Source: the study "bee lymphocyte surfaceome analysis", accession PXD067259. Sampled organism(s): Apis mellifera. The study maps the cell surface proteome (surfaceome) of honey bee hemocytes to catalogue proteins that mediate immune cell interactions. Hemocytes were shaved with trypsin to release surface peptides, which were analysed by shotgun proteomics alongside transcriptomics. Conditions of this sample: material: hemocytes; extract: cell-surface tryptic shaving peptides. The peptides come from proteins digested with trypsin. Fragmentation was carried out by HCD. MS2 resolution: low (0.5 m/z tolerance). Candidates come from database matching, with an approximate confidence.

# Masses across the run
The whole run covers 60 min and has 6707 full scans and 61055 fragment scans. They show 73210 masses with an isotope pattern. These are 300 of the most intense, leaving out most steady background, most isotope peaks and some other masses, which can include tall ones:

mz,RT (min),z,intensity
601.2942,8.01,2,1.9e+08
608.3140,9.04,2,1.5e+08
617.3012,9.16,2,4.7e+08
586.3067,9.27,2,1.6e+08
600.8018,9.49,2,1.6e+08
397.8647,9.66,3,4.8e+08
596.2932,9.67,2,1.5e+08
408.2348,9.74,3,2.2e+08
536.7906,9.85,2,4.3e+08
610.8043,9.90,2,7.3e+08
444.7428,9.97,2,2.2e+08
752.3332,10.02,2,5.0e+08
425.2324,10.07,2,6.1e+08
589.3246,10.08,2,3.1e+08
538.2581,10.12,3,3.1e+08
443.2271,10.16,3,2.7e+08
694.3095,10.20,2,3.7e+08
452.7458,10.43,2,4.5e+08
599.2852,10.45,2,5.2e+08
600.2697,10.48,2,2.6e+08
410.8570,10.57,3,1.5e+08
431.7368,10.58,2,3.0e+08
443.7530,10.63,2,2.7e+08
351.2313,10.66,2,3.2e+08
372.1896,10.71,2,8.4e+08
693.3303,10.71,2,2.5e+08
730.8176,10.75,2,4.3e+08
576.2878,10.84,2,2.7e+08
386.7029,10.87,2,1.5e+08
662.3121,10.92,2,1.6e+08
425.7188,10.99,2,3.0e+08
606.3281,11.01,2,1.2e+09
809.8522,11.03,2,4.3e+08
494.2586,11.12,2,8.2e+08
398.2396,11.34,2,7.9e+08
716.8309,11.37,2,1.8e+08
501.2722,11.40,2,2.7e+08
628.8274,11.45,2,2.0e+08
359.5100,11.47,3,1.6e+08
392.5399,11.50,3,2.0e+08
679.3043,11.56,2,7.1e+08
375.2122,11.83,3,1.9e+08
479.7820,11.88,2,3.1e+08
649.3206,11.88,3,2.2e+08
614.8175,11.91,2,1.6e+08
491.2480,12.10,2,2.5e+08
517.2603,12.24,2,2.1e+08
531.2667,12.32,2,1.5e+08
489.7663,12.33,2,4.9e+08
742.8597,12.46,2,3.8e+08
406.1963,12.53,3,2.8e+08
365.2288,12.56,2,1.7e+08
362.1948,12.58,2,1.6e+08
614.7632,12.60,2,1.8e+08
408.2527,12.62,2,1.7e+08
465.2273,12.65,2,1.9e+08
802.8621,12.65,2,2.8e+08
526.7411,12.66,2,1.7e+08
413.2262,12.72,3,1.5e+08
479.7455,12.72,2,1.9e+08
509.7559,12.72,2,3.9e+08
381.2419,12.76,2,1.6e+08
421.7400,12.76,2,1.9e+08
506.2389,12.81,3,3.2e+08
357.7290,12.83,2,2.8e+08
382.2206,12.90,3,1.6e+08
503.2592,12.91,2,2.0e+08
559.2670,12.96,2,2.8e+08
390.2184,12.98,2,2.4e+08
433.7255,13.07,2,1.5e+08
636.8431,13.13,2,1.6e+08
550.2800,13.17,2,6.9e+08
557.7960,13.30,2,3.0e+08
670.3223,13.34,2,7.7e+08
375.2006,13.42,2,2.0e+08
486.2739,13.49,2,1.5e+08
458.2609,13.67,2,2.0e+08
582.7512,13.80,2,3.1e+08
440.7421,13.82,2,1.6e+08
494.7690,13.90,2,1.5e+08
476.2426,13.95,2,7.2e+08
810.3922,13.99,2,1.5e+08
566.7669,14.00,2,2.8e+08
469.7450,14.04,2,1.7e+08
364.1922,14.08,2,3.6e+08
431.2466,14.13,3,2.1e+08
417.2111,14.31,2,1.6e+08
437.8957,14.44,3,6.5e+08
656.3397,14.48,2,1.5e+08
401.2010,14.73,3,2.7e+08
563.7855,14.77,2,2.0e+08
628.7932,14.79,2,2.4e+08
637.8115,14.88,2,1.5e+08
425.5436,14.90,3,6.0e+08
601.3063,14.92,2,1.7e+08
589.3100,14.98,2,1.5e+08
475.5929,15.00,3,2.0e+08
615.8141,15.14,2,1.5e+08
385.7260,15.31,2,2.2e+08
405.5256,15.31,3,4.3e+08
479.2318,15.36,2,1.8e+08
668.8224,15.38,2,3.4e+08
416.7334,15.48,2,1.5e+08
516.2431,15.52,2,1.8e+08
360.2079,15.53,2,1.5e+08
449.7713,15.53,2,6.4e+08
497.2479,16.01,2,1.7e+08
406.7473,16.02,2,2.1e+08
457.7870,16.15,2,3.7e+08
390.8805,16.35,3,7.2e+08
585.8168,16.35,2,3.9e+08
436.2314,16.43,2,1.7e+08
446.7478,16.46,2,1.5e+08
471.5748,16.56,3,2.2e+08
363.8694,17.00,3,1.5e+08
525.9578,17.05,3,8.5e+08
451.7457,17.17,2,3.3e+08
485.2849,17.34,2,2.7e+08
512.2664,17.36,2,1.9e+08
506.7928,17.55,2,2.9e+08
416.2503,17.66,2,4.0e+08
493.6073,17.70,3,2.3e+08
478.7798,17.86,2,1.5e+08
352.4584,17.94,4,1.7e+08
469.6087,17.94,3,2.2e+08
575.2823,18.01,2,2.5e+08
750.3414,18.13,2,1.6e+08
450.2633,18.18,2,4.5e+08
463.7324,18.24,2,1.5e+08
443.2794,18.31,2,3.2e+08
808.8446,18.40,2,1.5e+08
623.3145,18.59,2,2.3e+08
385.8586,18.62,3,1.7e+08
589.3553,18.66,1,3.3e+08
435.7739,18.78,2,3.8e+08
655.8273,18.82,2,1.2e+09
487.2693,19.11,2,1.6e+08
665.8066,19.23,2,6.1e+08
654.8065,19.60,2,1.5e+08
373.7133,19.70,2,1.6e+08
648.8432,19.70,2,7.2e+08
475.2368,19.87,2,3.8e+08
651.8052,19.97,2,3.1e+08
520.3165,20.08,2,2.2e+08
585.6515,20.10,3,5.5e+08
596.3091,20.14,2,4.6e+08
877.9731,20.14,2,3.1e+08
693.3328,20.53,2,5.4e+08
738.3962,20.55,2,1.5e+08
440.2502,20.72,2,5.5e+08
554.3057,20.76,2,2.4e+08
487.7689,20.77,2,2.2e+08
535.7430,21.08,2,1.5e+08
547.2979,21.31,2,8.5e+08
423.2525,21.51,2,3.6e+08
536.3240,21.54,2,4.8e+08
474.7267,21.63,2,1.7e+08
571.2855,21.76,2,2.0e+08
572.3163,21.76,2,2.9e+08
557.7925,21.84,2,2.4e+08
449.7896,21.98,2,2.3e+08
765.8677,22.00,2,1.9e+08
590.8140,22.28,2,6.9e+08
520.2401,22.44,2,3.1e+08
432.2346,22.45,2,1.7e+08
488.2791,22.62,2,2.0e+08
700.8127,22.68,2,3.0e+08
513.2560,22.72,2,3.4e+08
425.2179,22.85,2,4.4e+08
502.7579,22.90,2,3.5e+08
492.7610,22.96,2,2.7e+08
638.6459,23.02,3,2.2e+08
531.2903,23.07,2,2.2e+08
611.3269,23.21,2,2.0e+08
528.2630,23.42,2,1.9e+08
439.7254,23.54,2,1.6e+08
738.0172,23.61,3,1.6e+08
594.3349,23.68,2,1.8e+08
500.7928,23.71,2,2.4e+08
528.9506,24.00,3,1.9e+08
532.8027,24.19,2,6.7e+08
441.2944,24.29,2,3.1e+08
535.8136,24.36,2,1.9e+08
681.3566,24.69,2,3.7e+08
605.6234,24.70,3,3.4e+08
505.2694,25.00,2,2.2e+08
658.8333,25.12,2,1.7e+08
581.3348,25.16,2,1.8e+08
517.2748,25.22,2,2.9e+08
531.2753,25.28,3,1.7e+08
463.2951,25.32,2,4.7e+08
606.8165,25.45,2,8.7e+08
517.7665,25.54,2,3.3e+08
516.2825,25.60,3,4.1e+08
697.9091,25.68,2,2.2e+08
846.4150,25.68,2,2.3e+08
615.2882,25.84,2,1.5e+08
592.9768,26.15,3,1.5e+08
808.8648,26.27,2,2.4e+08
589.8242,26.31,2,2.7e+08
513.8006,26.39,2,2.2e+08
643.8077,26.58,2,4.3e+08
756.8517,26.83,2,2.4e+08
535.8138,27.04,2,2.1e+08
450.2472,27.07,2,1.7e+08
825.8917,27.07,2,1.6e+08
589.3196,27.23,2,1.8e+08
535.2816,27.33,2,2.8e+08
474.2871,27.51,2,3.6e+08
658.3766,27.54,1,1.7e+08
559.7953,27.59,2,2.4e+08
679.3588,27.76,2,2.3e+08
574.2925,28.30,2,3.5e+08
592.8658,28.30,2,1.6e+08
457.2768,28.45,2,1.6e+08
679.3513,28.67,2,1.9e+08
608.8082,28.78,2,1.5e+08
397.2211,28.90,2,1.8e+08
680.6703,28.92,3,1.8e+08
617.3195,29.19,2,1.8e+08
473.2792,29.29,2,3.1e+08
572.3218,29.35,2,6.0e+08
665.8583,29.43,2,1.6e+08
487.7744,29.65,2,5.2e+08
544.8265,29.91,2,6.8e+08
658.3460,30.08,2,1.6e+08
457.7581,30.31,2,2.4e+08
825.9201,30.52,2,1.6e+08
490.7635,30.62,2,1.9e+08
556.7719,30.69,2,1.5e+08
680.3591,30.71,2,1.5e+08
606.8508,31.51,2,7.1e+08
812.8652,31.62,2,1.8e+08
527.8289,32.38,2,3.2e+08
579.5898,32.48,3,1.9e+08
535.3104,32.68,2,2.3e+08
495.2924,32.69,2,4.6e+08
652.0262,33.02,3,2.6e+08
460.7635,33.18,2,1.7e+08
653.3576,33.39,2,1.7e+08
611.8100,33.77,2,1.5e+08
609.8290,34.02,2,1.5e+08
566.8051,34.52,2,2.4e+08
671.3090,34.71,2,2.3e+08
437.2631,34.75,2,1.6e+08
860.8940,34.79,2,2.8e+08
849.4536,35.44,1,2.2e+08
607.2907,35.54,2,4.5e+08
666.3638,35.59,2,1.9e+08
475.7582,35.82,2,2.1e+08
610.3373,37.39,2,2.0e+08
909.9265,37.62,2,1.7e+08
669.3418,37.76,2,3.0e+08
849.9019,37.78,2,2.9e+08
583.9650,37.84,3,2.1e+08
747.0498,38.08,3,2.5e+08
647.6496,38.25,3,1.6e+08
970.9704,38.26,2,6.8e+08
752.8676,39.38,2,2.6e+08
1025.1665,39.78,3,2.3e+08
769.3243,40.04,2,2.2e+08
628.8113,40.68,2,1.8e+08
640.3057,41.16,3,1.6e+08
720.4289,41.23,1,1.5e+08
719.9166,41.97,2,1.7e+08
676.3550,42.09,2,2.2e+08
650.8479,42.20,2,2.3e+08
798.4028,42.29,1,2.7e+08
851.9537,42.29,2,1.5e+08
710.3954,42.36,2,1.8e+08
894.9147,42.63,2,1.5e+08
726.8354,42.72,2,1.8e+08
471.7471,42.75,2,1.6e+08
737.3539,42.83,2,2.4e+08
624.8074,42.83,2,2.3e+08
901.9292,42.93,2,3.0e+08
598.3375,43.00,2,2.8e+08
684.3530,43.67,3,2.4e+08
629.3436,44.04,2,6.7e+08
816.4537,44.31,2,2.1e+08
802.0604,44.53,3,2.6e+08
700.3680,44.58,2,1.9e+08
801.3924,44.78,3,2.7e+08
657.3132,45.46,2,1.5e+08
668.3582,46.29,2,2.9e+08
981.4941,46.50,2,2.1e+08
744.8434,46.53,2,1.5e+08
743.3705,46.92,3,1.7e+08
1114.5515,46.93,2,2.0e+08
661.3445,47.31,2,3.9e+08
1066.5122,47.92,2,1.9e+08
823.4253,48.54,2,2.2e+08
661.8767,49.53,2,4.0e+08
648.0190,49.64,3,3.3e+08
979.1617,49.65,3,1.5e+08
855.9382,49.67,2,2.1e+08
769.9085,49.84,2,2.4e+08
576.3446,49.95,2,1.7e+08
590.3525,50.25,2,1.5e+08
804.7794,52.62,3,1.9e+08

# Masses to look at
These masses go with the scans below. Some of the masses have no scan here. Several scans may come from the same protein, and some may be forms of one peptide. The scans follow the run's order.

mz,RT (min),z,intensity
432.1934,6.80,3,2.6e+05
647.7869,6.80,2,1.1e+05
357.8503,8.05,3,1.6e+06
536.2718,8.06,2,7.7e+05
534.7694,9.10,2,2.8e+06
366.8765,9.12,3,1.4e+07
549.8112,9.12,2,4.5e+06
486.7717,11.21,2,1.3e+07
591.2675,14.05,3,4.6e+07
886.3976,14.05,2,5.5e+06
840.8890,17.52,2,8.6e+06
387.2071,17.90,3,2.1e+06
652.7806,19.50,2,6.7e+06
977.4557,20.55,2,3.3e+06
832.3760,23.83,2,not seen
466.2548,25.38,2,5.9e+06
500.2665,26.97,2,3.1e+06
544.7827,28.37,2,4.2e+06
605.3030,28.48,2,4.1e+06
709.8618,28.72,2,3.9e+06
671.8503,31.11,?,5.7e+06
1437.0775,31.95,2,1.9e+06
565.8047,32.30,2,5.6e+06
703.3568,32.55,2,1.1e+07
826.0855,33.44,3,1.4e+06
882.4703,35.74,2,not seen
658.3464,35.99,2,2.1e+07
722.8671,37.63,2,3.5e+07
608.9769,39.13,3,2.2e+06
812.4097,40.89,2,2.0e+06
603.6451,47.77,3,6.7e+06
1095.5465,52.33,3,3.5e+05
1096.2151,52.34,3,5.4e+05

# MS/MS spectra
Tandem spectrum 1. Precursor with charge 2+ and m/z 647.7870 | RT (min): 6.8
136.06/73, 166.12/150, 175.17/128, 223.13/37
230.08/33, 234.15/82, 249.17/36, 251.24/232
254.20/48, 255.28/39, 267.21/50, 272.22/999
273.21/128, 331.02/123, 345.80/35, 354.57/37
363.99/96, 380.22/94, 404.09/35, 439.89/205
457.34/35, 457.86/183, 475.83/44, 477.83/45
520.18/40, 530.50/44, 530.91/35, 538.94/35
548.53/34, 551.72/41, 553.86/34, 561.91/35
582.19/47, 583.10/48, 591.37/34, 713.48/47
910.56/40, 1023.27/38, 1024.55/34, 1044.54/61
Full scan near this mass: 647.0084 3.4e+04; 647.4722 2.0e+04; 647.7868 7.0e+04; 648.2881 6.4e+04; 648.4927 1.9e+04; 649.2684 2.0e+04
Assignment: IHESDNPDDPR, 0.99
From: Sodium/potassium-transporting ATPase subunit alpha (LOC411083, A0A7M7IHQ2)
Annotation:
272.22: y2
251.24: b2
175.17: y1
380.22: b3
234.15: b2-NH3
1044.54: y9
254.20: y2-H2O
713.48: y6
223.13: a2
591.37: y10²⁺

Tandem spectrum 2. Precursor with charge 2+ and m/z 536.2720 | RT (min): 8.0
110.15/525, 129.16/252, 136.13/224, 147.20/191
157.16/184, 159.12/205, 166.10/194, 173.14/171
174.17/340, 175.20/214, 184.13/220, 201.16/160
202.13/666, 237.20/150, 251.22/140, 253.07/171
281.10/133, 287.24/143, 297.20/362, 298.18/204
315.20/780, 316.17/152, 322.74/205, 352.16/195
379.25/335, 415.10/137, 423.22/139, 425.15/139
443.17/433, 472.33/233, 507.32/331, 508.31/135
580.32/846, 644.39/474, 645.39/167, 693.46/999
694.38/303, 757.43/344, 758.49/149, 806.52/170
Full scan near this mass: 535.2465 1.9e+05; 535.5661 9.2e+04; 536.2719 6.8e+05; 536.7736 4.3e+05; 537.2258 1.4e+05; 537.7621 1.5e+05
Assignment: NSIIHQGM[Oxidation]R, 0.99
From: Sodium/potassium-transporting ATPase subunit alpha (LOC411083, A0A7M7IHQ2)
Annotation:
693.46: b6
315.20: b3
202.13: b2
110.15: Imm-H
644.39: y5
297.20: b3-H2O
757.43: y6
174.17: a2
379.25: y3
507.32: y4
694.38: b6+i
184.13: b2-H2O
175.20: y1
322.74: y5²⁺
157.16: y1-H2O
645.39: y5+i
758.49: y6+i
287.24: a3
508.31: y4+i

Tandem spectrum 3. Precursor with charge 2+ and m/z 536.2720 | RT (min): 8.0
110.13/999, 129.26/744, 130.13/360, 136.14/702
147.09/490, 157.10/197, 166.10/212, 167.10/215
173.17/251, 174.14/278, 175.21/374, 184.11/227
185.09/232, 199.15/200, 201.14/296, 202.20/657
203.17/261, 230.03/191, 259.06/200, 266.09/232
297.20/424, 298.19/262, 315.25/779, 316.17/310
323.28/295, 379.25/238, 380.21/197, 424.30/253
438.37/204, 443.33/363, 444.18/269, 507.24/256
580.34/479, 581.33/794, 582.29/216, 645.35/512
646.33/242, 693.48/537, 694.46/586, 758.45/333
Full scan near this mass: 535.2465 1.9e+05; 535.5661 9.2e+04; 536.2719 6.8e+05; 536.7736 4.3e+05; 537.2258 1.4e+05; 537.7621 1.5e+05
The same precursor as scan 2 and at about the same time. Shared peaks include scan 2's b2, b3, b6, y1, y3 and y4.
Assignment: NSIIHQGM[Oxidation]R, 0.98
From: Sodium/potassium-transporting ATPase subunit alpha (LOC411083, A0A7M7IHQ2)
Annotation:
110.13: Imm-H
315.25: b3
202.20: b2
693.48: b6
297.20: b3-H2O
175.21: y1
174.14: a2
507.24: y4
379.25: y3
185.09: b2-NH3
184.11: b2-H2O
157.10: y1-H2O

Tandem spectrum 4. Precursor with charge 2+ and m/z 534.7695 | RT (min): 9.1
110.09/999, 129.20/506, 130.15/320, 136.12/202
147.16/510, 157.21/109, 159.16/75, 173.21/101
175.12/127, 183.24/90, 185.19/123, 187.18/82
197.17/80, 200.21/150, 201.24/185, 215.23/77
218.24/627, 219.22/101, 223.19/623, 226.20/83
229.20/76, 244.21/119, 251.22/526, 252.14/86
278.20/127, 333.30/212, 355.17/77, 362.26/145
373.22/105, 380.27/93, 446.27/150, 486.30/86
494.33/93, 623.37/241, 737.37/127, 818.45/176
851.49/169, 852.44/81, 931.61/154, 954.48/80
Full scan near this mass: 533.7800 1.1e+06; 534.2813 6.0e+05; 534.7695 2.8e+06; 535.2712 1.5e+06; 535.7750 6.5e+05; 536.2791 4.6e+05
Assignment: HLENEIDAK, 0.99
From: Golgi SNAP receptor complex member 1 (413915, A0A7M7R936)
Annotation:
218.24: y2
223.19: a2
251.22: b2
147.16: y1
129.20: y1-H2O
623.37: b5
333.30: y3
201.24: y2-NH3
818.45: y7
851.49: b7
931.61: y8
200.21: y2-H2O
446.27: y4
362.26: b3-H2O
494.33: b4
380.27: b3
852.44: b7+i

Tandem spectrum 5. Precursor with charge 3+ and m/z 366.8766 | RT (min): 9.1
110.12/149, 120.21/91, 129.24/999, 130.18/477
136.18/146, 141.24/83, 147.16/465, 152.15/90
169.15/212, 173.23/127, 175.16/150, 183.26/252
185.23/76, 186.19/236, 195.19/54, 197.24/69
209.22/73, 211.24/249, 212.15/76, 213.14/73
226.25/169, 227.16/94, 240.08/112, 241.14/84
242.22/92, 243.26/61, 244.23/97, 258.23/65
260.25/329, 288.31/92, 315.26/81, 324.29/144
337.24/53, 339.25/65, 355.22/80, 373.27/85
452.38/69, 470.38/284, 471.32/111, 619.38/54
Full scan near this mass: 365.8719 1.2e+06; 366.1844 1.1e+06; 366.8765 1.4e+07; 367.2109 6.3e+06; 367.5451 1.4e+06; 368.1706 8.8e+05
Assignment: AGQEDKPILK, 0.99
From: Sodium/potassium-transporting ATPase subunit alpha (LOC411083, A0A7M7IHQ2)
Annotation:
129.24: b2 or b3²⁺
147.16: y1
260.25: y2
470.38: y4
471.32: y4+i
242.22: y2-H2O or b5-H2O²⁺
373.27: y3
315.26: b6²⁺
452.38: y4-H2O

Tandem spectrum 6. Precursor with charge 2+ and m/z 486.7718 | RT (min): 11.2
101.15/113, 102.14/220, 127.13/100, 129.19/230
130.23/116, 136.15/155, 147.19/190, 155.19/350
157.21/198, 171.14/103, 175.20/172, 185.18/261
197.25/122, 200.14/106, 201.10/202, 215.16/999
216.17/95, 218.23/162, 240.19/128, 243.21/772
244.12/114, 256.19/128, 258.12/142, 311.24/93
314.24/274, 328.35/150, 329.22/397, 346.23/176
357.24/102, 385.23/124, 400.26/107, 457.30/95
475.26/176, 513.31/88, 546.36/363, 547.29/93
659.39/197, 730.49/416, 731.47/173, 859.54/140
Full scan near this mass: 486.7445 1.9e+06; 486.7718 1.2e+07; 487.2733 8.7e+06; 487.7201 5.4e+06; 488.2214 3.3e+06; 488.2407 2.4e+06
Assignment: LEALAEQAK, 0.99
From: Proteasome subunit alpha type (LOC113218560, A0A7M7L5A9)
Annotation:
215.16: a2
243.21: b2
730.49: y7
329.22: y3-NH3
546.36: y5
314.24: b3
129.19: y1-H2O
659.39: y6
147.19: y1
475.26: y4
346.23: y3
731.47: y7+i
218.23: y2
328.35: y3-H2O
859.54: y8
200.14: y2-H2O
457.30: y4-H2O
547.29: y5+i

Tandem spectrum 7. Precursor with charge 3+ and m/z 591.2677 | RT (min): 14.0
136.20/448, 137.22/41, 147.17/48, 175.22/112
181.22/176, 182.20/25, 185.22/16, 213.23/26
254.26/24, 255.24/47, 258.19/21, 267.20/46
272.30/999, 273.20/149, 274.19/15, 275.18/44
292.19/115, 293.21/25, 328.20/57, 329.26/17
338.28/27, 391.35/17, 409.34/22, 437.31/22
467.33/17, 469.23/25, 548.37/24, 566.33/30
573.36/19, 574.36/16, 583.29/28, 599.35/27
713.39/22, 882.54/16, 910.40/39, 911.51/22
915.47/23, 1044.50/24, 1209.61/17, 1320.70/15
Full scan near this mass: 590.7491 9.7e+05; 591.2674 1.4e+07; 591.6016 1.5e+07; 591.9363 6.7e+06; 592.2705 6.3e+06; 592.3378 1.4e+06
Relative to scan 1, this peptide measures about 477.22 Da heavier. Shared peaks include scan 1's y1, y2, y6 and y9.
Assignment: YQVSIHESDNPDDPR, 0.99
From: Sodium/potassium-transporting ATPase subunit alpha (LOC411083, A0A7M7IHQ2)
Annotation:
272.30: y2
136.20: Imm-Y
292.19: b2
175.22: y1
255.24: y2-NH3
275.18: b2-NH3
599.35: y5
254.26: y2-H2O
1044.50: y9
915.47: y8
713.39: y6
391.35: b3

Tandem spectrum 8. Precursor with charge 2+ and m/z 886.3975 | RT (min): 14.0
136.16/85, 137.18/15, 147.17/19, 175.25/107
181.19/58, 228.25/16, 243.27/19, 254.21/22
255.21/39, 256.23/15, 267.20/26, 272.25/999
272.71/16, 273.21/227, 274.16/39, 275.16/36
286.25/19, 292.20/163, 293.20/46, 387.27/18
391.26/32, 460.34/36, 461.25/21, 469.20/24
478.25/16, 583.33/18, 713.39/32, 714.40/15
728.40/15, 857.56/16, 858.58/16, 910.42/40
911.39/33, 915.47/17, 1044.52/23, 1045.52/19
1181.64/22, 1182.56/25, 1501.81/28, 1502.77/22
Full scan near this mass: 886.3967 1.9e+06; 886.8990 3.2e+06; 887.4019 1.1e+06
The same neutral mass as scan 7, at another charge and at about the same time. Shared peaks include that scan's b2, b3, y1, y2, y6 and y9.
Assignment: YQVSIHESDNPDDPR, 0.99
From: Sodium/potassium-transporting ATPase subunit alpha (LOC411083, A0A7M7IHQ2)
Annotation:
272.25: y2
292.20: b2
175.25: y1
255.21: y2-NH3
460.34: b4-H2O
713.39: y6
391.26: b3
1044.52: y9
254.21: y2-H2O
1181.64: y10
1045.52: y9+i
387.27: y3
857.56: b7
478.25: b4
728.40: b6
714.40: y6+i

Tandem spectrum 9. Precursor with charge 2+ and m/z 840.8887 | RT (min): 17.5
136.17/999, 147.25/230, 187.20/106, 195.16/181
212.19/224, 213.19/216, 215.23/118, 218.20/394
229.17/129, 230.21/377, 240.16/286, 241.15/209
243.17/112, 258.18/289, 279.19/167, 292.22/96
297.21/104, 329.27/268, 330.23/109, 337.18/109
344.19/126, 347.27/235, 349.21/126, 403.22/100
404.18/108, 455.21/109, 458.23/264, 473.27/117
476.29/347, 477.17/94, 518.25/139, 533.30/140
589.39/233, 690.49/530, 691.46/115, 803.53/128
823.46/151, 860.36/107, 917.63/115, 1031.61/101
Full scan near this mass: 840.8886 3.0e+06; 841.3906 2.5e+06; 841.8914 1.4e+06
Assignment: QEYDNNNITLEEAK, 0.99
From: Proteasome subunit alpha type (LOC113218560, A0A7M7L5A9)
Annotation:
136.17: Imm-Y
690.49: y6
218.20: y2
230.21: a2
476.29: y4
258.18: b2
240.16: b2-H2O
329.27: y3-H2O
458.23: y4-H2O
347.27: y3
589.39: y5
147.25: y1
518.25: b4-H2O
803.53: y7
691.46: y6+i
917.63: y8
404.18: b3-NH3
860.36: b7-H2O
1031.61: y9
403.22: b3-H2O
477.17: y4+i

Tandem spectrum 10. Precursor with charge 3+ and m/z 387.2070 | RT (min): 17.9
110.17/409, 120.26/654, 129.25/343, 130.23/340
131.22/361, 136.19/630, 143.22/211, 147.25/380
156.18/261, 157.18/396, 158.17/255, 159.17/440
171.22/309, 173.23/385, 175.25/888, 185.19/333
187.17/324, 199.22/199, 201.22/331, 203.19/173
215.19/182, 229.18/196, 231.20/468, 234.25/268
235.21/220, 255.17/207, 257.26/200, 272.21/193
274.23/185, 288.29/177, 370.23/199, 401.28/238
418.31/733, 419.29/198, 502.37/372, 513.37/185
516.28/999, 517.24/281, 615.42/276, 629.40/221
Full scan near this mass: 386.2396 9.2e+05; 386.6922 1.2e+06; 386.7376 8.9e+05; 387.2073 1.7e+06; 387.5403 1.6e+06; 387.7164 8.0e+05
Assignment: DREDLLGSVR, 0.95
From: Golgi SNAP receptor complex member 1 (413915, A0A7M7R936)
Annotation:
516.28: b4
175.25: y1
418.31: y4
157.18: y1-H2O
201.22: b3²⁺
517.24: b4+i
401.28: b3
629.40: b5
255.17: b2-NH3
257.26: y2-NH3 or y5-H2O²⁺
419.29: y4+i
272.21: b2
274.23: y2

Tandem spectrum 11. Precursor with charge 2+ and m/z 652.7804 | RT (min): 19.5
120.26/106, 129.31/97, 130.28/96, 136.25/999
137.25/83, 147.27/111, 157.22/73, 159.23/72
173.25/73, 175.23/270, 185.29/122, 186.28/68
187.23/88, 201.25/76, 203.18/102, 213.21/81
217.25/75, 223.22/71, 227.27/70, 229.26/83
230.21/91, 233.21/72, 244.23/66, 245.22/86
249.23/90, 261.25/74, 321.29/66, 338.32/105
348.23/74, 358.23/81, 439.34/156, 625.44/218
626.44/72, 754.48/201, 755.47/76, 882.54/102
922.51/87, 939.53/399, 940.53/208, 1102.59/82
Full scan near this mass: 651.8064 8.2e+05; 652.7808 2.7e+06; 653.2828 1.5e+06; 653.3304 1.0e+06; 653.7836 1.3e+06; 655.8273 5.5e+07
Assignment: DSYGQEWTYR, 0.99
From: Sodium/potassium-transporting ATPase subunit alpha (LOC411083, A0A7M7IHQ2)
Annotation:
136.25: Imm-Y
939.53: y7
175.23: y1
625.44: y4
940.53: y7+i
754.48: y5
439.34: y3
185.29: b2-H2O
338.32: y2
882.54: y6
203.18: b2
922.51: y7-NH3
1102.59: y8
755.47: y5+i
348.23: b3-H2O
157.22: y1-H2O
159.23: Imm-W
626.44: y4+i
321.29: y2-NH3

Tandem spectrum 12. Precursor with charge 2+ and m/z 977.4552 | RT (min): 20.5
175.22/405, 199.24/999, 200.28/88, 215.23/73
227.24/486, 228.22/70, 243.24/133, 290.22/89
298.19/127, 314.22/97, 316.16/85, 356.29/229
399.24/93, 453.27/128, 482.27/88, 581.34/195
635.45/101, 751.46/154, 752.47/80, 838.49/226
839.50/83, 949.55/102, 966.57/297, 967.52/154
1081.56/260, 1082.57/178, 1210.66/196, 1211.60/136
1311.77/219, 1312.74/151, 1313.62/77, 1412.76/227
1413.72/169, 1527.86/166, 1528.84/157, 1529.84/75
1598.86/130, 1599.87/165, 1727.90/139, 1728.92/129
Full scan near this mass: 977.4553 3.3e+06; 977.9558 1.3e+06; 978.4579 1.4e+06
Assignment: IIEADTTEDQSGLQYDR, 0.99
From: Sodium/potassium-transporting ATPase subunit alpha (LOC411083, A0A7M7IHQ2)
Annotation:
199.24: a2
227.24: b2
175.22: y1
966.57: y8
1081.56: y9
356.29: b3
1412.76: y12
838.49: y7
1311.77: y11
1210.66: y10
581.34: y4
1082.57: y9+i
1413.72: y12+i
1527.86: y13
1528.84: y13+i
751.46: y6
967.52: y8+i
1312.74: y11+i
1727.90: y15
1211.60: y10+i
1598.86: y14
1728.92: y15+i
453.27: y3
949.55: y8-NH3
290.22: y2
839.50: y7+i
752.47: y6+i

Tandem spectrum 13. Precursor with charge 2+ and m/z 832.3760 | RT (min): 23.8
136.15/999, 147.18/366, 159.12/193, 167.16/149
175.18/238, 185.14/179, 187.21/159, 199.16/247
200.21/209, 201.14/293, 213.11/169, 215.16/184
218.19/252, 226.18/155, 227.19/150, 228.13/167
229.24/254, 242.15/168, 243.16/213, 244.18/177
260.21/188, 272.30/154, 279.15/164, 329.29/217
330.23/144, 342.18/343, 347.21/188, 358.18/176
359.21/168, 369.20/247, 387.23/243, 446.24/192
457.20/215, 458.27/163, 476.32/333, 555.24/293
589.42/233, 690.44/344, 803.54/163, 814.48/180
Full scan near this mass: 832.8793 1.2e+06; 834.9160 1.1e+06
Relative to scan 9, this peptide measures about 17.03 Da lighter. Shared peaks include scan 9's y1, y2, y3, y4, y5, y6 and y7.
Assignment: [Gln->pyro-Glu]-QEYDNNNITLEEAK, 0.99
From: Proteasome subunit alpha type (LOC113218560, A0A7M7L5A9)
Annotation:
136.15: Imm-Y
147.18: y1
690.44: y6
476.32: y4
201.14: y2-NH3
218.19: y2
387.23: b3-NH3
589.42: y5
329.29: y3-H2O
347.21: y3
213.11: a2
803.54: y7

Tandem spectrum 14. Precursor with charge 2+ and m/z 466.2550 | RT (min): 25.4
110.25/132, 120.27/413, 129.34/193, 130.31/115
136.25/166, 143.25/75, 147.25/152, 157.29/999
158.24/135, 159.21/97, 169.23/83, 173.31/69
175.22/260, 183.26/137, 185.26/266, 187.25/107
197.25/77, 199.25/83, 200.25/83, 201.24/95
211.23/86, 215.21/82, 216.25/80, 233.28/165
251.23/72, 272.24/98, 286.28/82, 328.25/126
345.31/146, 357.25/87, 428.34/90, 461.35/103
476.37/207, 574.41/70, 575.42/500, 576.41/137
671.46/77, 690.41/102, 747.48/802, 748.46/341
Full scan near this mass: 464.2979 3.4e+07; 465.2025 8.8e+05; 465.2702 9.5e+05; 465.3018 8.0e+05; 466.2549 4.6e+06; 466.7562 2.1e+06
Assignment: ALGDVMGIR, 0.99
From: Sodium/potassium-transporting ATPase subunit alpha (LOC411083, A0A7M7IHQ2)
Annotation:
157.29: a2
747.48: y7
575.42: y5
748.46: y7+i
185.26: b2
175.22: y1
476.37: y4
345.31: y3
576.41: y5+i
328.25: y3-NH3
690.41: y6
428.34: a5
357.25: b4

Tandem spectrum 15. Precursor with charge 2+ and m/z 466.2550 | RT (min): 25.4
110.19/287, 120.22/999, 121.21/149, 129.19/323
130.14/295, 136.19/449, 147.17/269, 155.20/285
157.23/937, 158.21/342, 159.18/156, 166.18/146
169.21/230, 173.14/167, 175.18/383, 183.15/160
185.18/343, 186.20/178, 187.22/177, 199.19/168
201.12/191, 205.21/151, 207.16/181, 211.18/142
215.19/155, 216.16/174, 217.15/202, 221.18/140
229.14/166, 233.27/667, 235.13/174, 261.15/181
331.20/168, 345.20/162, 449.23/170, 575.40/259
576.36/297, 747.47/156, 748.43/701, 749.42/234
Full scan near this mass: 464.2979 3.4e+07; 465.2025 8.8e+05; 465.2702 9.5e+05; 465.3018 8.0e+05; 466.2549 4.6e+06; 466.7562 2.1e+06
The same precursor as scan 14 and at about the same time. Recurring here: that scan's b2, y1, y3, y5 and y7.
Assignment: ALGDVMGIR, 0.95
From: Sodium/potassium-transporting ATPase subunit alpha (LOC411083, A0A7M7IHQ2)
Annotation:
157.23: a2
175.18: y1
185.18: b2
575.40: y5
345.20: y3
747.47: y7

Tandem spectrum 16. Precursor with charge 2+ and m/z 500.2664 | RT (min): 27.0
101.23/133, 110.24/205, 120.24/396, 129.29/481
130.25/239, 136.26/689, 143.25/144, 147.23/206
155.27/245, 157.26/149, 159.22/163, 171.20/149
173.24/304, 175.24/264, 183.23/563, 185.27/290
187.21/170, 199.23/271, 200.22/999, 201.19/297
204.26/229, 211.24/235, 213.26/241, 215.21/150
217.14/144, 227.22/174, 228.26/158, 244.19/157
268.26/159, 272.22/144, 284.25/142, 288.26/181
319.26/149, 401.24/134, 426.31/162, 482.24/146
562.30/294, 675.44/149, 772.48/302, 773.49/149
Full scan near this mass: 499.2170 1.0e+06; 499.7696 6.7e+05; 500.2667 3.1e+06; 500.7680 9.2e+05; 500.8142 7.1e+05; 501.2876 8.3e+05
Assignment: no peptide assigned

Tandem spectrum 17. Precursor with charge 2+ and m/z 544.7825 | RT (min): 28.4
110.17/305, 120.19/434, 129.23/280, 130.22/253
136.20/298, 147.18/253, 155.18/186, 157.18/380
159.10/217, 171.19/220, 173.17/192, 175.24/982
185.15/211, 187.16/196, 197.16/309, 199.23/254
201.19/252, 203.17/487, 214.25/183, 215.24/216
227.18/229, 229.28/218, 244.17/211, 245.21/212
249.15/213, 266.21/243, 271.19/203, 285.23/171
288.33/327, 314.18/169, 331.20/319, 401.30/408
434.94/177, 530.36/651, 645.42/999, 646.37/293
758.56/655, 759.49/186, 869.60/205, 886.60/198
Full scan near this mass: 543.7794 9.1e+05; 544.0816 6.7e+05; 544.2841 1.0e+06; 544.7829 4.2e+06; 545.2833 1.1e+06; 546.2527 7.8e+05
Assignment: SDQLDEILR, 0.99
From: Sodium/potassium-transporting ATPase subunit alpha (LOC411083, A0A7M7IHQ2)
Annotation:
645.42: y5
175.24: y1
758.56: y6
530.36: y4
203.17: b2
401.30: y3
157.18: y1-H2O
288.33: y2
331.20: b3
646.37: y5+i
185.15: b2-H2O
869.60: y7-NH3
271.19: y2-NH3
886.60: y7
759.49: y6+i
434.94: y7-H2O²⁺
314.18: b3-NH3

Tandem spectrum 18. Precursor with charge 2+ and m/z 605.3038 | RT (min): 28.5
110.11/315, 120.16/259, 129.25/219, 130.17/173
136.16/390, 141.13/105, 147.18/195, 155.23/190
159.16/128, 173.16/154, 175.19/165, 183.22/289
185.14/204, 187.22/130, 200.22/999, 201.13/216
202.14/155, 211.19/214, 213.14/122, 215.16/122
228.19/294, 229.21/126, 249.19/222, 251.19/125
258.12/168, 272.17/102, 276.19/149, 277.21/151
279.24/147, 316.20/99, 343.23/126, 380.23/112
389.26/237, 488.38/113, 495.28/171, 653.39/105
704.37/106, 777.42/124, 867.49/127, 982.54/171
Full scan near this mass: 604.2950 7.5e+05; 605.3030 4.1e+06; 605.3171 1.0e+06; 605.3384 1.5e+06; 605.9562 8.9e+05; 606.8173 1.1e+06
Assignment: NLDYTDVLEK, 0.99
From: RNA-splicing ligase RtcB homolog (409653, A0A7M7R611)
Annotation:
200.22: a2
136.16: Imm-Y
228.19: b2
389.26: y3
129.25: y1-H2O
211.19: b2-NH3
147.18: y1
982.54: y8
276.19: y2
867.49: y7
343.23: b3
488.38: y4
704.37: y6 or b6-H2O

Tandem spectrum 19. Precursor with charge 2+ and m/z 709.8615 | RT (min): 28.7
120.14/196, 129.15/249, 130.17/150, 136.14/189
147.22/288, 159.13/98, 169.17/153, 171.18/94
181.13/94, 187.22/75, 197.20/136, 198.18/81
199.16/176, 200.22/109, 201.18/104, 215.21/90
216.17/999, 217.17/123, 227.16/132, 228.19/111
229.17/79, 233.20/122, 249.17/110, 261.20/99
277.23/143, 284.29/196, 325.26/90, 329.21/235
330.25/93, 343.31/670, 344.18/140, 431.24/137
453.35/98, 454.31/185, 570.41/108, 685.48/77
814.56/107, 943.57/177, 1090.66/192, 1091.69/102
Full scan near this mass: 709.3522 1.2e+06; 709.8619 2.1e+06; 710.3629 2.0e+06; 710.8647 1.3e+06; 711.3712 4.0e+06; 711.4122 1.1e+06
Assignment: TNLFEEDVQPVK, 0.99
From: RNA-splicing ligase RtcB homolog (409653, A0A7M7R611)
Annotation:
216.17: b2
343.31: y3
147.22: y1
129.15: y1-H2O
329.21: b3
120.14: Imm-F
1090.66: y9
454.31: y4-NH3
943.57: y8
199.16: b2-NH3
570.41: y5
814.56: y7
1091.69: y9+i
453.35: y4-H2O
325.26: y3-H2O
685.48: y6

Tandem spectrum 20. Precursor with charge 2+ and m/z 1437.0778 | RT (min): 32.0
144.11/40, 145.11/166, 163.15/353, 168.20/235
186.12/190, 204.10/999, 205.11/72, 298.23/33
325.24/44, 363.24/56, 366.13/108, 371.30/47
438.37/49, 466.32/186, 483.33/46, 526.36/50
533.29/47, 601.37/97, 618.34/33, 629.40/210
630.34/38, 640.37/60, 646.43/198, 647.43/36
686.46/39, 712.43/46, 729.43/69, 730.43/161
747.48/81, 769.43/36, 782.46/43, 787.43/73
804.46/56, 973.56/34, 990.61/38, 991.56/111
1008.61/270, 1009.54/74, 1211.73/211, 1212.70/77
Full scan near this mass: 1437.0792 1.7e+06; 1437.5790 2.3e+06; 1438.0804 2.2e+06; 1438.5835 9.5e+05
Assignment: unidentified

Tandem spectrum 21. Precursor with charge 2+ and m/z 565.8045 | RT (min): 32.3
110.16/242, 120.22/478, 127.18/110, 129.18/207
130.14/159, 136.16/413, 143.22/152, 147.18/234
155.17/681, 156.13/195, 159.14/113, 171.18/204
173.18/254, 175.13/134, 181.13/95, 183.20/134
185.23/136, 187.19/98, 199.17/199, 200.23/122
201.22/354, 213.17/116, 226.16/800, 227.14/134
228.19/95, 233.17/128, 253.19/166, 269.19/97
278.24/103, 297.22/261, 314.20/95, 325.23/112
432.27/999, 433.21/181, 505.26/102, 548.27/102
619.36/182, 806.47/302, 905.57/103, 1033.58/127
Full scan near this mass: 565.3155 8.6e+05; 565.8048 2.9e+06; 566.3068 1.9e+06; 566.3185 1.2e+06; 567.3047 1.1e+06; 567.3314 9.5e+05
Assignment: PGAVGGFLPGMK, 0.99
From: RNA-splicing ligase RtcB homolog (409653, A0A7M7R611)
Annotation:
432.27: y4
226.16: b3
155.17: b2
120.22: Imm-F
806.47: y8
297.22: a4
147.18: y1
129.18: y1-H2O
433.21: y4+i
1033.58: y11
325.23: b4
127.18: a2
278.24: y2
905.57: y9

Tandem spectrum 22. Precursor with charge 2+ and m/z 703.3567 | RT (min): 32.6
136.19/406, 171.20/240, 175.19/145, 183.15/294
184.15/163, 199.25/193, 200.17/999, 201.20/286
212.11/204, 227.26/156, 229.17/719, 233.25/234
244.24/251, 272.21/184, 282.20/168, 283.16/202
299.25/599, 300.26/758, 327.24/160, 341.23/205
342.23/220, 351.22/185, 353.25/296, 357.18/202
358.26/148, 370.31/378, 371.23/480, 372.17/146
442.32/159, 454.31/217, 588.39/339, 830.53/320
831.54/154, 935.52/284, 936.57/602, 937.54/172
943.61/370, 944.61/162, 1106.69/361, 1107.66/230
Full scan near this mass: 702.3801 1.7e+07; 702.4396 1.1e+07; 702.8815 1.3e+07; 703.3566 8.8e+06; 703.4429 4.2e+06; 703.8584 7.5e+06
Assignment: NNAYLELGGLGER, 0.99
From: Sodium/potassium-transporting ATPase subunit alpha (LOC411083, A0A7M7IHQ2)
Annotation:
300.26: b3
229.17: b2
136.19: Imm-Y
943.61: y9
1106.69: y10
588.39: y6
830.53: y8
1107.66: y10+i
342.23: y7-H2O²⁺
212.11: b2-NH3
283.16: b3-NH3
351.22: y7²⁺
272.21: a3
282.20: b3-H2O
944.61: y9+i
831.54: y8+i
175.19: y1

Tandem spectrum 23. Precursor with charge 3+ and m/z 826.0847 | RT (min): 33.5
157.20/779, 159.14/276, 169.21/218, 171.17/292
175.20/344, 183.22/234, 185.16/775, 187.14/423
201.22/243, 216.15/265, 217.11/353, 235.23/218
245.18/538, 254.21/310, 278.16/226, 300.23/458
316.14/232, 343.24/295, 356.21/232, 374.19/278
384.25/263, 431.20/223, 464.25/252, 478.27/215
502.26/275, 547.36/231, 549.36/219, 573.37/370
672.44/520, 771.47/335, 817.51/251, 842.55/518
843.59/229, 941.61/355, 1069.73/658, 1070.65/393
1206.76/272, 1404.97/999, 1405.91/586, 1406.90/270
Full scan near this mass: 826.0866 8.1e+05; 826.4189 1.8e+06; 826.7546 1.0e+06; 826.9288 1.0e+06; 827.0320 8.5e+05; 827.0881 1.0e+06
Assignment: LADEEDASQLPTHGAVAVVAAAGQR, 0.99
From: cGMP-dependent protein kinase (406092, A0A8U0Z5D1)
Annotation:
1404.97: y15
157.20: a2 or y1-H2O
185.16: b2
1069.73: y12
1405.91: y15+i
672.44: y7
842.55: y9
300.23: b3
1070.65: y12+i
573.37: y6
941.61: y10
175.20: y1
771.47: y8
343.24: y3-NH3
502.26: y5
1206.76: y13
216.15: y4²⁺
843.59: y9+i
431.20: y4
549.36: y17³⁺

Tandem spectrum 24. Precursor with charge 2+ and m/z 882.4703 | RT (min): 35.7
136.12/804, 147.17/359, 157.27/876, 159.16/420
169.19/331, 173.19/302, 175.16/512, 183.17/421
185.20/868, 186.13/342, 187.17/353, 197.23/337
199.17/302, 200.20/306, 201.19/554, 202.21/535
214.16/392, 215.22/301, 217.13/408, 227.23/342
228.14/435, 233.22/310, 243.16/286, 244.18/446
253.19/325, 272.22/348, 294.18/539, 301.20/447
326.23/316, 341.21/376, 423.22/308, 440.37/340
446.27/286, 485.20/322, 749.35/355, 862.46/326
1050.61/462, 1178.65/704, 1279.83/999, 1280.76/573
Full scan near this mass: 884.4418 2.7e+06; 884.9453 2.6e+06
Assignment: AISNVTGASTITAMGTLR, 0.99
From: cGMP-dependent protein kinase (406092, A0A8U0Z5D1)
Annotation:
1279.83: y13
157.27: a2
185.20: b2
1178.65: y12
1280.76: y13+i
175.16: y1
1050.61: y10
244.18: a3
749.35: y7
272.22: b3
862.46: y8
485.20: b5
243.16: b5²⁺
446.27: y4

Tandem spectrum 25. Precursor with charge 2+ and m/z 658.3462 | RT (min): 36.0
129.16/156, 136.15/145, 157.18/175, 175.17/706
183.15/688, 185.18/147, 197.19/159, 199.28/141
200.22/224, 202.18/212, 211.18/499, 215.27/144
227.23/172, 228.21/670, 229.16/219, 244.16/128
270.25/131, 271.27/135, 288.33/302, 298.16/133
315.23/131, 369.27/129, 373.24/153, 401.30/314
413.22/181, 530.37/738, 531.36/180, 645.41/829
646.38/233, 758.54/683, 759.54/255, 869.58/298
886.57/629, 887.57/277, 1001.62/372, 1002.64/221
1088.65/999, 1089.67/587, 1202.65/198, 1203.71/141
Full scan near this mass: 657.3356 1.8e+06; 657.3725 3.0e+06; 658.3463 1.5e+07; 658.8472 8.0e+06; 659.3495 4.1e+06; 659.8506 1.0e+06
Against scan 17, this peptide measures about 227.13 Da heavier. Recurring here: scan 17's y1, y2, y3, y4, y5, y6 and y7.
Assignment: LNSDQLDEILR, 0.99
From: Sodium/potassium-transporting ATPase subunit alpha (LOC411083, A0A7M7IHQ2)
Annotation:
1088.65: y9
645.41: y5
530.37: y4
175.17: y1
758.54: y6
228.21: b2
886.57: y7
1089.67: y9+i
211.18: b2-NH3
1001.62: y8
401.30: y3
288.33: y2
869.58: y7-NH3
887.57: y7+i
759.54: y6+i
646.38: y5+i
200.22: a2
1002.64: y8+i
1202.65: y10
413.22: b4-NH3
531.36: y4+i
157.18: y1-H2O
1203.71: y10+i
271.27: y2-NH3
298.16: b3-NH3
270.25: y2-H2O
315.23: b3

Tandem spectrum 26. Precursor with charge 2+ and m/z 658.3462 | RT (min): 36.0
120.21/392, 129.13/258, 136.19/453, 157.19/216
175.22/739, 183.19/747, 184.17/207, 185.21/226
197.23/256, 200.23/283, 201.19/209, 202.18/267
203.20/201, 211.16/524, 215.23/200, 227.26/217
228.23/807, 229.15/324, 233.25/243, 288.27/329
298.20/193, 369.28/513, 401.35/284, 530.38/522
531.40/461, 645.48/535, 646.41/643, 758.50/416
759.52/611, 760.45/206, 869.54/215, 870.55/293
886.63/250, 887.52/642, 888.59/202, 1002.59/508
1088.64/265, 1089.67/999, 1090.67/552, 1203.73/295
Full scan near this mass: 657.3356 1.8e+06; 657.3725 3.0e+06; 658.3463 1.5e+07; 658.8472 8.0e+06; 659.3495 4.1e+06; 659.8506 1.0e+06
The same precursor as scan 25 and at about the same time. Recurring here: that scan's y1, y2, y3, y4, y5, y6, y7 and y9.
Assignment: LNSDQLDEILR, 0.99
From: Sodium/potassium-transporting ATPase subunit alpha (LOC411083, A0A7M7IHQ2)
Annotation:
228.23: b2
175.22: y1
645.48: y5
211.16: b2-NH3
530.38: y4
758.50: y6
288.27: y2
401.35: y3
200.23: a2
1088.64: y9
886.63: y7
157.19: y1-H2O
869.54: y7-NH3
298.20: b3-NH3

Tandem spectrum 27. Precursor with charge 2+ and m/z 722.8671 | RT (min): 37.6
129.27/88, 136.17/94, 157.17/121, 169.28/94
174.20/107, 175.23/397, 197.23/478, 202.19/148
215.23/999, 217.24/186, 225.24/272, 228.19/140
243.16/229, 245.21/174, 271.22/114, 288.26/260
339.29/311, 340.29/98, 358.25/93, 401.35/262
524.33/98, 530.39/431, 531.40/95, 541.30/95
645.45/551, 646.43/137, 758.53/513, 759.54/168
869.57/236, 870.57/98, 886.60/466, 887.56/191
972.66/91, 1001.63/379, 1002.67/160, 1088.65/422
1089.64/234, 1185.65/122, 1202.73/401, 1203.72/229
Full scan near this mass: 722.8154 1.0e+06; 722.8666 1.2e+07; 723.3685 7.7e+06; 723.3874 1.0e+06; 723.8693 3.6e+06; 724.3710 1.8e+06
Compared with scan 25, the neutral mass is about 129.04 Da heavier. Shared peaks include scan 25's y3, y4, y5, y6, y7, y8, y9 and y10.
Assignment: ELNSDQLDEILR, 0.99
From: Sodium/potassium-transporting ATPase subunit alpha (LOC411083, A0A7M7IHQ2)
Annotation:
215.23: a2
645.45: y5
758.53: y6
886.60: y7
530.39: y4
1088.65: y9
1202.73: y10
175.23: y1
1001.63: y8
339.29: b3-H2O
225.24: b2-H2O
401.35: y3
288.26: y2
869.57: y7-NH3
1089.64: y9+i
1203.72: y10+i
243.16: b2
887.56: y7+i
759.54: y6+i
1002.67: y8+i
646.43: y5+i
1185.65: y10-NH3
157.17: y1-H2O
271.22: y2-NH3
870.57: y7-NH3+i
531.40: y4+i
541.30: b5-H2O

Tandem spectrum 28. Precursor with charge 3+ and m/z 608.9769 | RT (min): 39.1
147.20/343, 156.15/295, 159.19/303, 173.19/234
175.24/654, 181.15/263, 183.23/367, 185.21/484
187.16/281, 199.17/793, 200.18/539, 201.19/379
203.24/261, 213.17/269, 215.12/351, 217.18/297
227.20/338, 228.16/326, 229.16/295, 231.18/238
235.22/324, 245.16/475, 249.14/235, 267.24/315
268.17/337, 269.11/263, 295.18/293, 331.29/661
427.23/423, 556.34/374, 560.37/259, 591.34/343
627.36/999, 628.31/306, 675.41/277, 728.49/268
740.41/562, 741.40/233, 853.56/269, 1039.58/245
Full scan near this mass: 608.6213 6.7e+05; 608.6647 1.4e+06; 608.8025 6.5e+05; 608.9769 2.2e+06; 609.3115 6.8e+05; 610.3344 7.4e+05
Assignment: ILPM[Oxidation]SEVDALIAEHDR, 0.99
From: Proteasome subunit alpha type (LOC113218560, A0A7M7L5A9)
Annotation:
627.36: y5
199.17: a2
175.24: y1
740.41: y6
427.23: y3
556.34: y4
227.20: b2
628.31: y5+i
853.56: y7
1039.58: y9
741.40: y6+i

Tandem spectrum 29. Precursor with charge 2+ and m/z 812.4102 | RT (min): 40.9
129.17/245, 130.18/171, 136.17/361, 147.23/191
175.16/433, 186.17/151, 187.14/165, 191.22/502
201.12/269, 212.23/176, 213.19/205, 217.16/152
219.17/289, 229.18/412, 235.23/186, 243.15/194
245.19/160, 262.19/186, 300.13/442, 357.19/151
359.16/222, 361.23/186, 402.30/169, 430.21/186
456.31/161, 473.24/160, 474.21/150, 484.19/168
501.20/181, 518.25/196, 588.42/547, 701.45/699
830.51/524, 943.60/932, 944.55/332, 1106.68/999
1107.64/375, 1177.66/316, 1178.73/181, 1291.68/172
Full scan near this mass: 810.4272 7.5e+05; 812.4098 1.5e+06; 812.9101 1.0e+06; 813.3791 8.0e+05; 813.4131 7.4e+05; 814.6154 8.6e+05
Relative to scan 22, this peptide measures about 218.11 Da heavier. Recurring here: scan 22's y1, y6, y8, y9 and y10. Moved by the same mass: that scan's b3 to 518.25 (b5 here).
Assignment: AFNNAYLELGGLGER, 0.99
From: Sodium/potassium-transporting ATPase subunit alpha (LOC411083, A0A7M7IHQ2)
Annotation:
1106.68: y10
943.60: y9
701.45: y7
588.42: y6
830.51: y8
191.22: a2
175.16: y1
1107.64: y10+i
136.17: Imm-Y
944.55: y9+i
1177.66: y11
219.17: b2
201.12: b2-H2O
518.25: b5
430.21: b4-NH3
361.23: y3
1178.73: y11+i
501.20: b5-NH3
1291.68: y12
456.31: y4-H2O

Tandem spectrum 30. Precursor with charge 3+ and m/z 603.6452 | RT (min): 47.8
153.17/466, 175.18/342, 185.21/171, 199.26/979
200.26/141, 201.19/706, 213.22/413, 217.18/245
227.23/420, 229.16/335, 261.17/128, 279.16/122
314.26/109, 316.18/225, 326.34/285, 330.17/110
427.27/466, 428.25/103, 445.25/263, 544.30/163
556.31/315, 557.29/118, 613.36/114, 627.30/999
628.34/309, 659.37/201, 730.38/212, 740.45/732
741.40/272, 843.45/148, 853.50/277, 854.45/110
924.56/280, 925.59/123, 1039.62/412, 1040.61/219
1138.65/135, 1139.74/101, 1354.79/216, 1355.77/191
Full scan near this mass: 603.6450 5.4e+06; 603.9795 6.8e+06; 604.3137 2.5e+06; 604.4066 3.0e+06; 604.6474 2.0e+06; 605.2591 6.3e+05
Against scan 28, this peptide measures about 16.00 Da lighter. The peaks in common include scan 28's b2, y1, y3, y4, y5, y6, y7 and y9.
Assignment: ILPMSEVDALIAEHDR, 0.99
From: Proteasome subunit alpha type (LOC113218560, A0A7M7L5A9)
Annotation:
627.30: y5
199.26: a2
740.45: y6
427.27: y3
227.23: b2
1039.62: y9
175.18: y1
556.31: y4
628.34: y5+i
924.56: y8
853.50: y7
741.40: y6+i
1040.61: y9+i
1354.79: y12
1355.77: y12+i
1138.65: y10
925.59: y8+i
557.29: y4+i
854.45: y7+i
314.26: y5²⁺
428.25: y3+i
1139.74: y10+i

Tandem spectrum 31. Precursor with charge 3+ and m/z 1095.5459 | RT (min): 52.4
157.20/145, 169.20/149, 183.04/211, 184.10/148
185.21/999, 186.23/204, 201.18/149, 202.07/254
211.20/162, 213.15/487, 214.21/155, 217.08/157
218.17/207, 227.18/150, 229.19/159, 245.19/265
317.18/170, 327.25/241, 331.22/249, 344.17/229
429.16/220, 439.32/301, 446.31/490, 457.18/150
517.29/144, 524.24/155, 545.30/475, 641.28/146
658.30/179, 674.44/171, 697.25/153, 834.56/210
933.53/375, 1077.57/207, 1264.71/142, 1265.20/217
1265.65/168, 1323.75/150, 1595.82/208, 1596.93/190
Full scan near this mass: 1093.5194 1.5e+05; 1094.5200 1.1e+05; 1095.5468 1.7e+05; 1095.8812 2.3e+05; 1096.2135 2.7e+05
Assignment: LVNSDEVPLLDEEHVFENMASEIETLLAK, 0.90
From: Golgi SNAP receptor complex member 1 (413915, A0A7M7R936)
Annotation:
185.21: a2
213.15: b2
545.30: y5
331.22: y3
327.25: b3
1595.82: y14
218.17: y2
1596.93: y14+i
658.30: b6
674.44: y6
201.18: y2-NH3
641.28: b6-NH3
1264.71: y22²⁺

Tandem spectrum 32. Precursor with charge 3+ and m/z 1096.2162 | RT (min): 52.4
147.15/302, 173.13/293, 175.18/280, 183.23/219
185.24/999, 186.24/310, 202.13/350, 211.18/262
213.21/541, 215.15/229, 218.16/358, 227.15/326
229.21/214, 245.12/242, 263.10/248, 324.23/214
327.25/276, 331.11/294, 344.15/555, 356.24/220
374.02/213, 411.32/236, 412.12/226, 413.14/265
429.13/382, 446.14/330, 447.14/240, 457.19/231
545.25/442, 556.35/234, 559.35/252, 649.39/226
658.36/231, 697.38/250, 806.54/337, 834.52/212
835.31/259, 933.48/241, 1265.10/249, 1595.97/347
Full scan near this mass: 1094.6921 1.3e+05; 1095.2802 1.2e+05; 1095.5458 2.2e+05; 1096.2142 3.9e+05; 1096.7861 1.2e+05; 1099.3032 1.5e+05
Assignment: LVNSDEVPLLDEEHVFENMASEIETLLAK via the M+2 peak, 0.90
From: Golgi SNAP receptor complex member 1 (413915, A0A7M7R936)
Annotation:
185.24: a2
213.21: b2
545.25: y5
218.16: y2
1595.97: y14
147.15: y1
327.25: b3
697.38: y18³⁺
1265.10: y22²⁺
658.36: b6

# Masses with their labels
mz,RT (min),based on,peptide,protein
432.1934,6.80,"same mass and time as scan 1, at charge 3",IHESDNPDDPR,Sodium/potassium-transporting ATPase subunit alpha (A0A7M7IHQ2)
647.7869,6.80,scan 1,IHESDNPDDPR,Sodium/potassium-transporting ATPase subunit alpha (A0A7M7IHQ2)
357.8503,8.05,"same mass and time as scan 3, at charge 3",NSIIHQGM[Oxidation]R,Sodium/potassium-transporting ATPase subunit alpha (A0A7M7IHQ2)
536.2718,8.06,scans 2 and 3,NSIIHQGM[Oxidation]R,Sodium/potassium-transporting ATPase subunit alpha (A0A7M7IHQ2)
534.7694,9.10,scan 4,HLENEIDAK,Golgi SNAP receptor complex member 1 (A0A7M7R936)
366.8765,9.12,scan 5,AGQEDKPILK,Sodium/potassium-transporting ATPase subunit alpha (A0A7M7IHQ2)
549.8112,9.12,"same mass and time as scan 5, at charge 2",AGQEDKPILK,Sodium/potassium-transporting ATPase subunit alpha (A0A7M7IHQ2)
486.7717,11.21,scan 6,LEALAEQAK,Proteasome subunit alpha type (A0A7M7L5A9)
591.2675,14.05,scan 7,YQVSIHESDNPDDPR,Sodium/potassium-transporting ATPase subunit alpha (A0A7M7IHQ2)
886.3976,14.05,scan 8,YQVSIHESDNPDDPR,Sodium/potassium-transporting ATPase subunit alpha (A0A7M7IHQ2)
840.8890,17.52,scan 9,QEYDNNNITLEEAK,Proteasome subunit alpha type (A0A7M7L5A9)
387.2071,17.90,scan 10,DREDLLGSVR,Golgi SNAP receptor complex member 1 (A0A7M7R936)
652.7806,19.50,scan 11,DSYGQEWTYR,Sodium/potassium-transporting ATPase subunit alpha (A0A7M7IHQ2)
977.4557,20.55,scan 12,IIEADTTEDQSGLQYDR,Sodium/potassium-transporting ATPase subunit alpha (A0A7M7IHQ2)
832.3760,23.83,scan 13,[Gln->pyro-Glu]-QEYDNNNITLEEAK,Proteasome subunit alpha type (A0A7M7L5A9)
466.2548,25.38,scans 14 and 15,ALGDVMGIR,Sodium/potassium-transporting ATPase subunit alpha (A0A7M7IHQ2)
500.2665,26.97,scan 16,unknown,-
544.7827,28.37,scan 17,SDQLDEILR,Sodium/potassium-transporting ATPase subunit alpha (A0A7M7IHQ2)
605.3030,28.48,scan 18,NLDYTDVLEK,RNA-splicing ligase RtcB homolog (A0A7M7R611)
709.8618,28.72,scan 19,TNLFEEDVQPVK,RNA-splicing ligase RtcB homolog (A0A7M7R611)
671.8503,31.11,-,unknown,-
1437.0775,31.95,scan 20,unknown,-
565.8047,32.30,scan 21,PGAVGGFLPGMK,RNA-splicing ligase RtcB homolog (A0A7M7R611)
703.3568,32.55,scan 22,NNAYLELGGLGER,Sodium/potassium-transporting ATPase subunit alpha (A0A7M7IHQ2)
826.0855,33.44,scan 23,LADEEDASQLPTHGAVAVVAAAGQR,cGMP-dependent protein kinase (A0A8U0Z5D1)
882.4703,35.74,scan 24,AISNVTGASTITAMGTLR,cGMP-dependent protein kinase (A0A8U0Z5D1)
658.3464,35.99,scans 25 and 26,LNSDQLDEILR,Sodium/potassium-transporting ATPase subunit alpha (A0A7M7IHQ2)
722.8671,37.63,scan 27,ELNSDQLDEILR,Sodium/potassium-transporting ATPase subunit alpha (A0A7M7IHQ2)
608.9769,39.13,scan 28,ILPM[Oxidation]SEVDALIAEHDR,Proteasome subunit alpha type (A0A7M7L5A9)
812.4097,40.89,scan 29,AFNNAYLELGGLGER,Sodium/potassium-transporting ATPase subunit alpha (A0A7M7IHQ2)
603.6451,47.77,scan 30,ILPMSEVDALIAEHDR,Proteasome subunit alpha type (A0A7M7L5A9)
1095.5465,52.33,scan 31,LVNSDEVPLLDEEHVFENMASEIETLLAK,Golgi SNAP receptor complex member 1 (A0A7M7R936)
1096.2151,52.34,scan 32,LVNSDEVPLLDEEHVFENMASEIETLLAK via the M+2 peak,Golgi SNAP receptor complex member 1 (A0A7M7R936)

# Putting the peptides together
- Scans 1, 2, 3, 5, 7, 8, 11, 12, 14, 15, 17, 22, 25, 26, 27 and 29: 12 peptides of Sodium/potassium-transporting ATPase subunit alpha (LOC411083, A0A7M7IHQ2). These scans cover residues 415-431, 453-462, 481-489, 506-520, 555-569, 690-701, 954-963 and 996-1004 of its 1077 residues.
- Scans 4, 10, 31 and 32: 3 peptides of Golgi SNAP receptor complex member 1 (413915, A0A7M7R936). These scans cover residues 19-27, 42-70 and 118-127 of its 232 residues.
- Scans 6, 9, 13, 28 and 30: 3 peptides of Proteasome subunit alpha type (LOC113218560, A0A7M7L5A9). These scans cover residues 177-190 and 227-251 of its 257 residues.
- Scans 18, 19 and 21: 3 peptides of RNA-splicing ligase RtcB homolog (409653, A0A7M7R611). These scans cover residues 57-68, 130-141 and 443-452 of its 506 residues.
- Scans 23 and 24: 2 peptides of cGMP-dependent protein kinase (406092, A0A8U0Z5D1). These scans cover residues 34-76 of its 739 residues.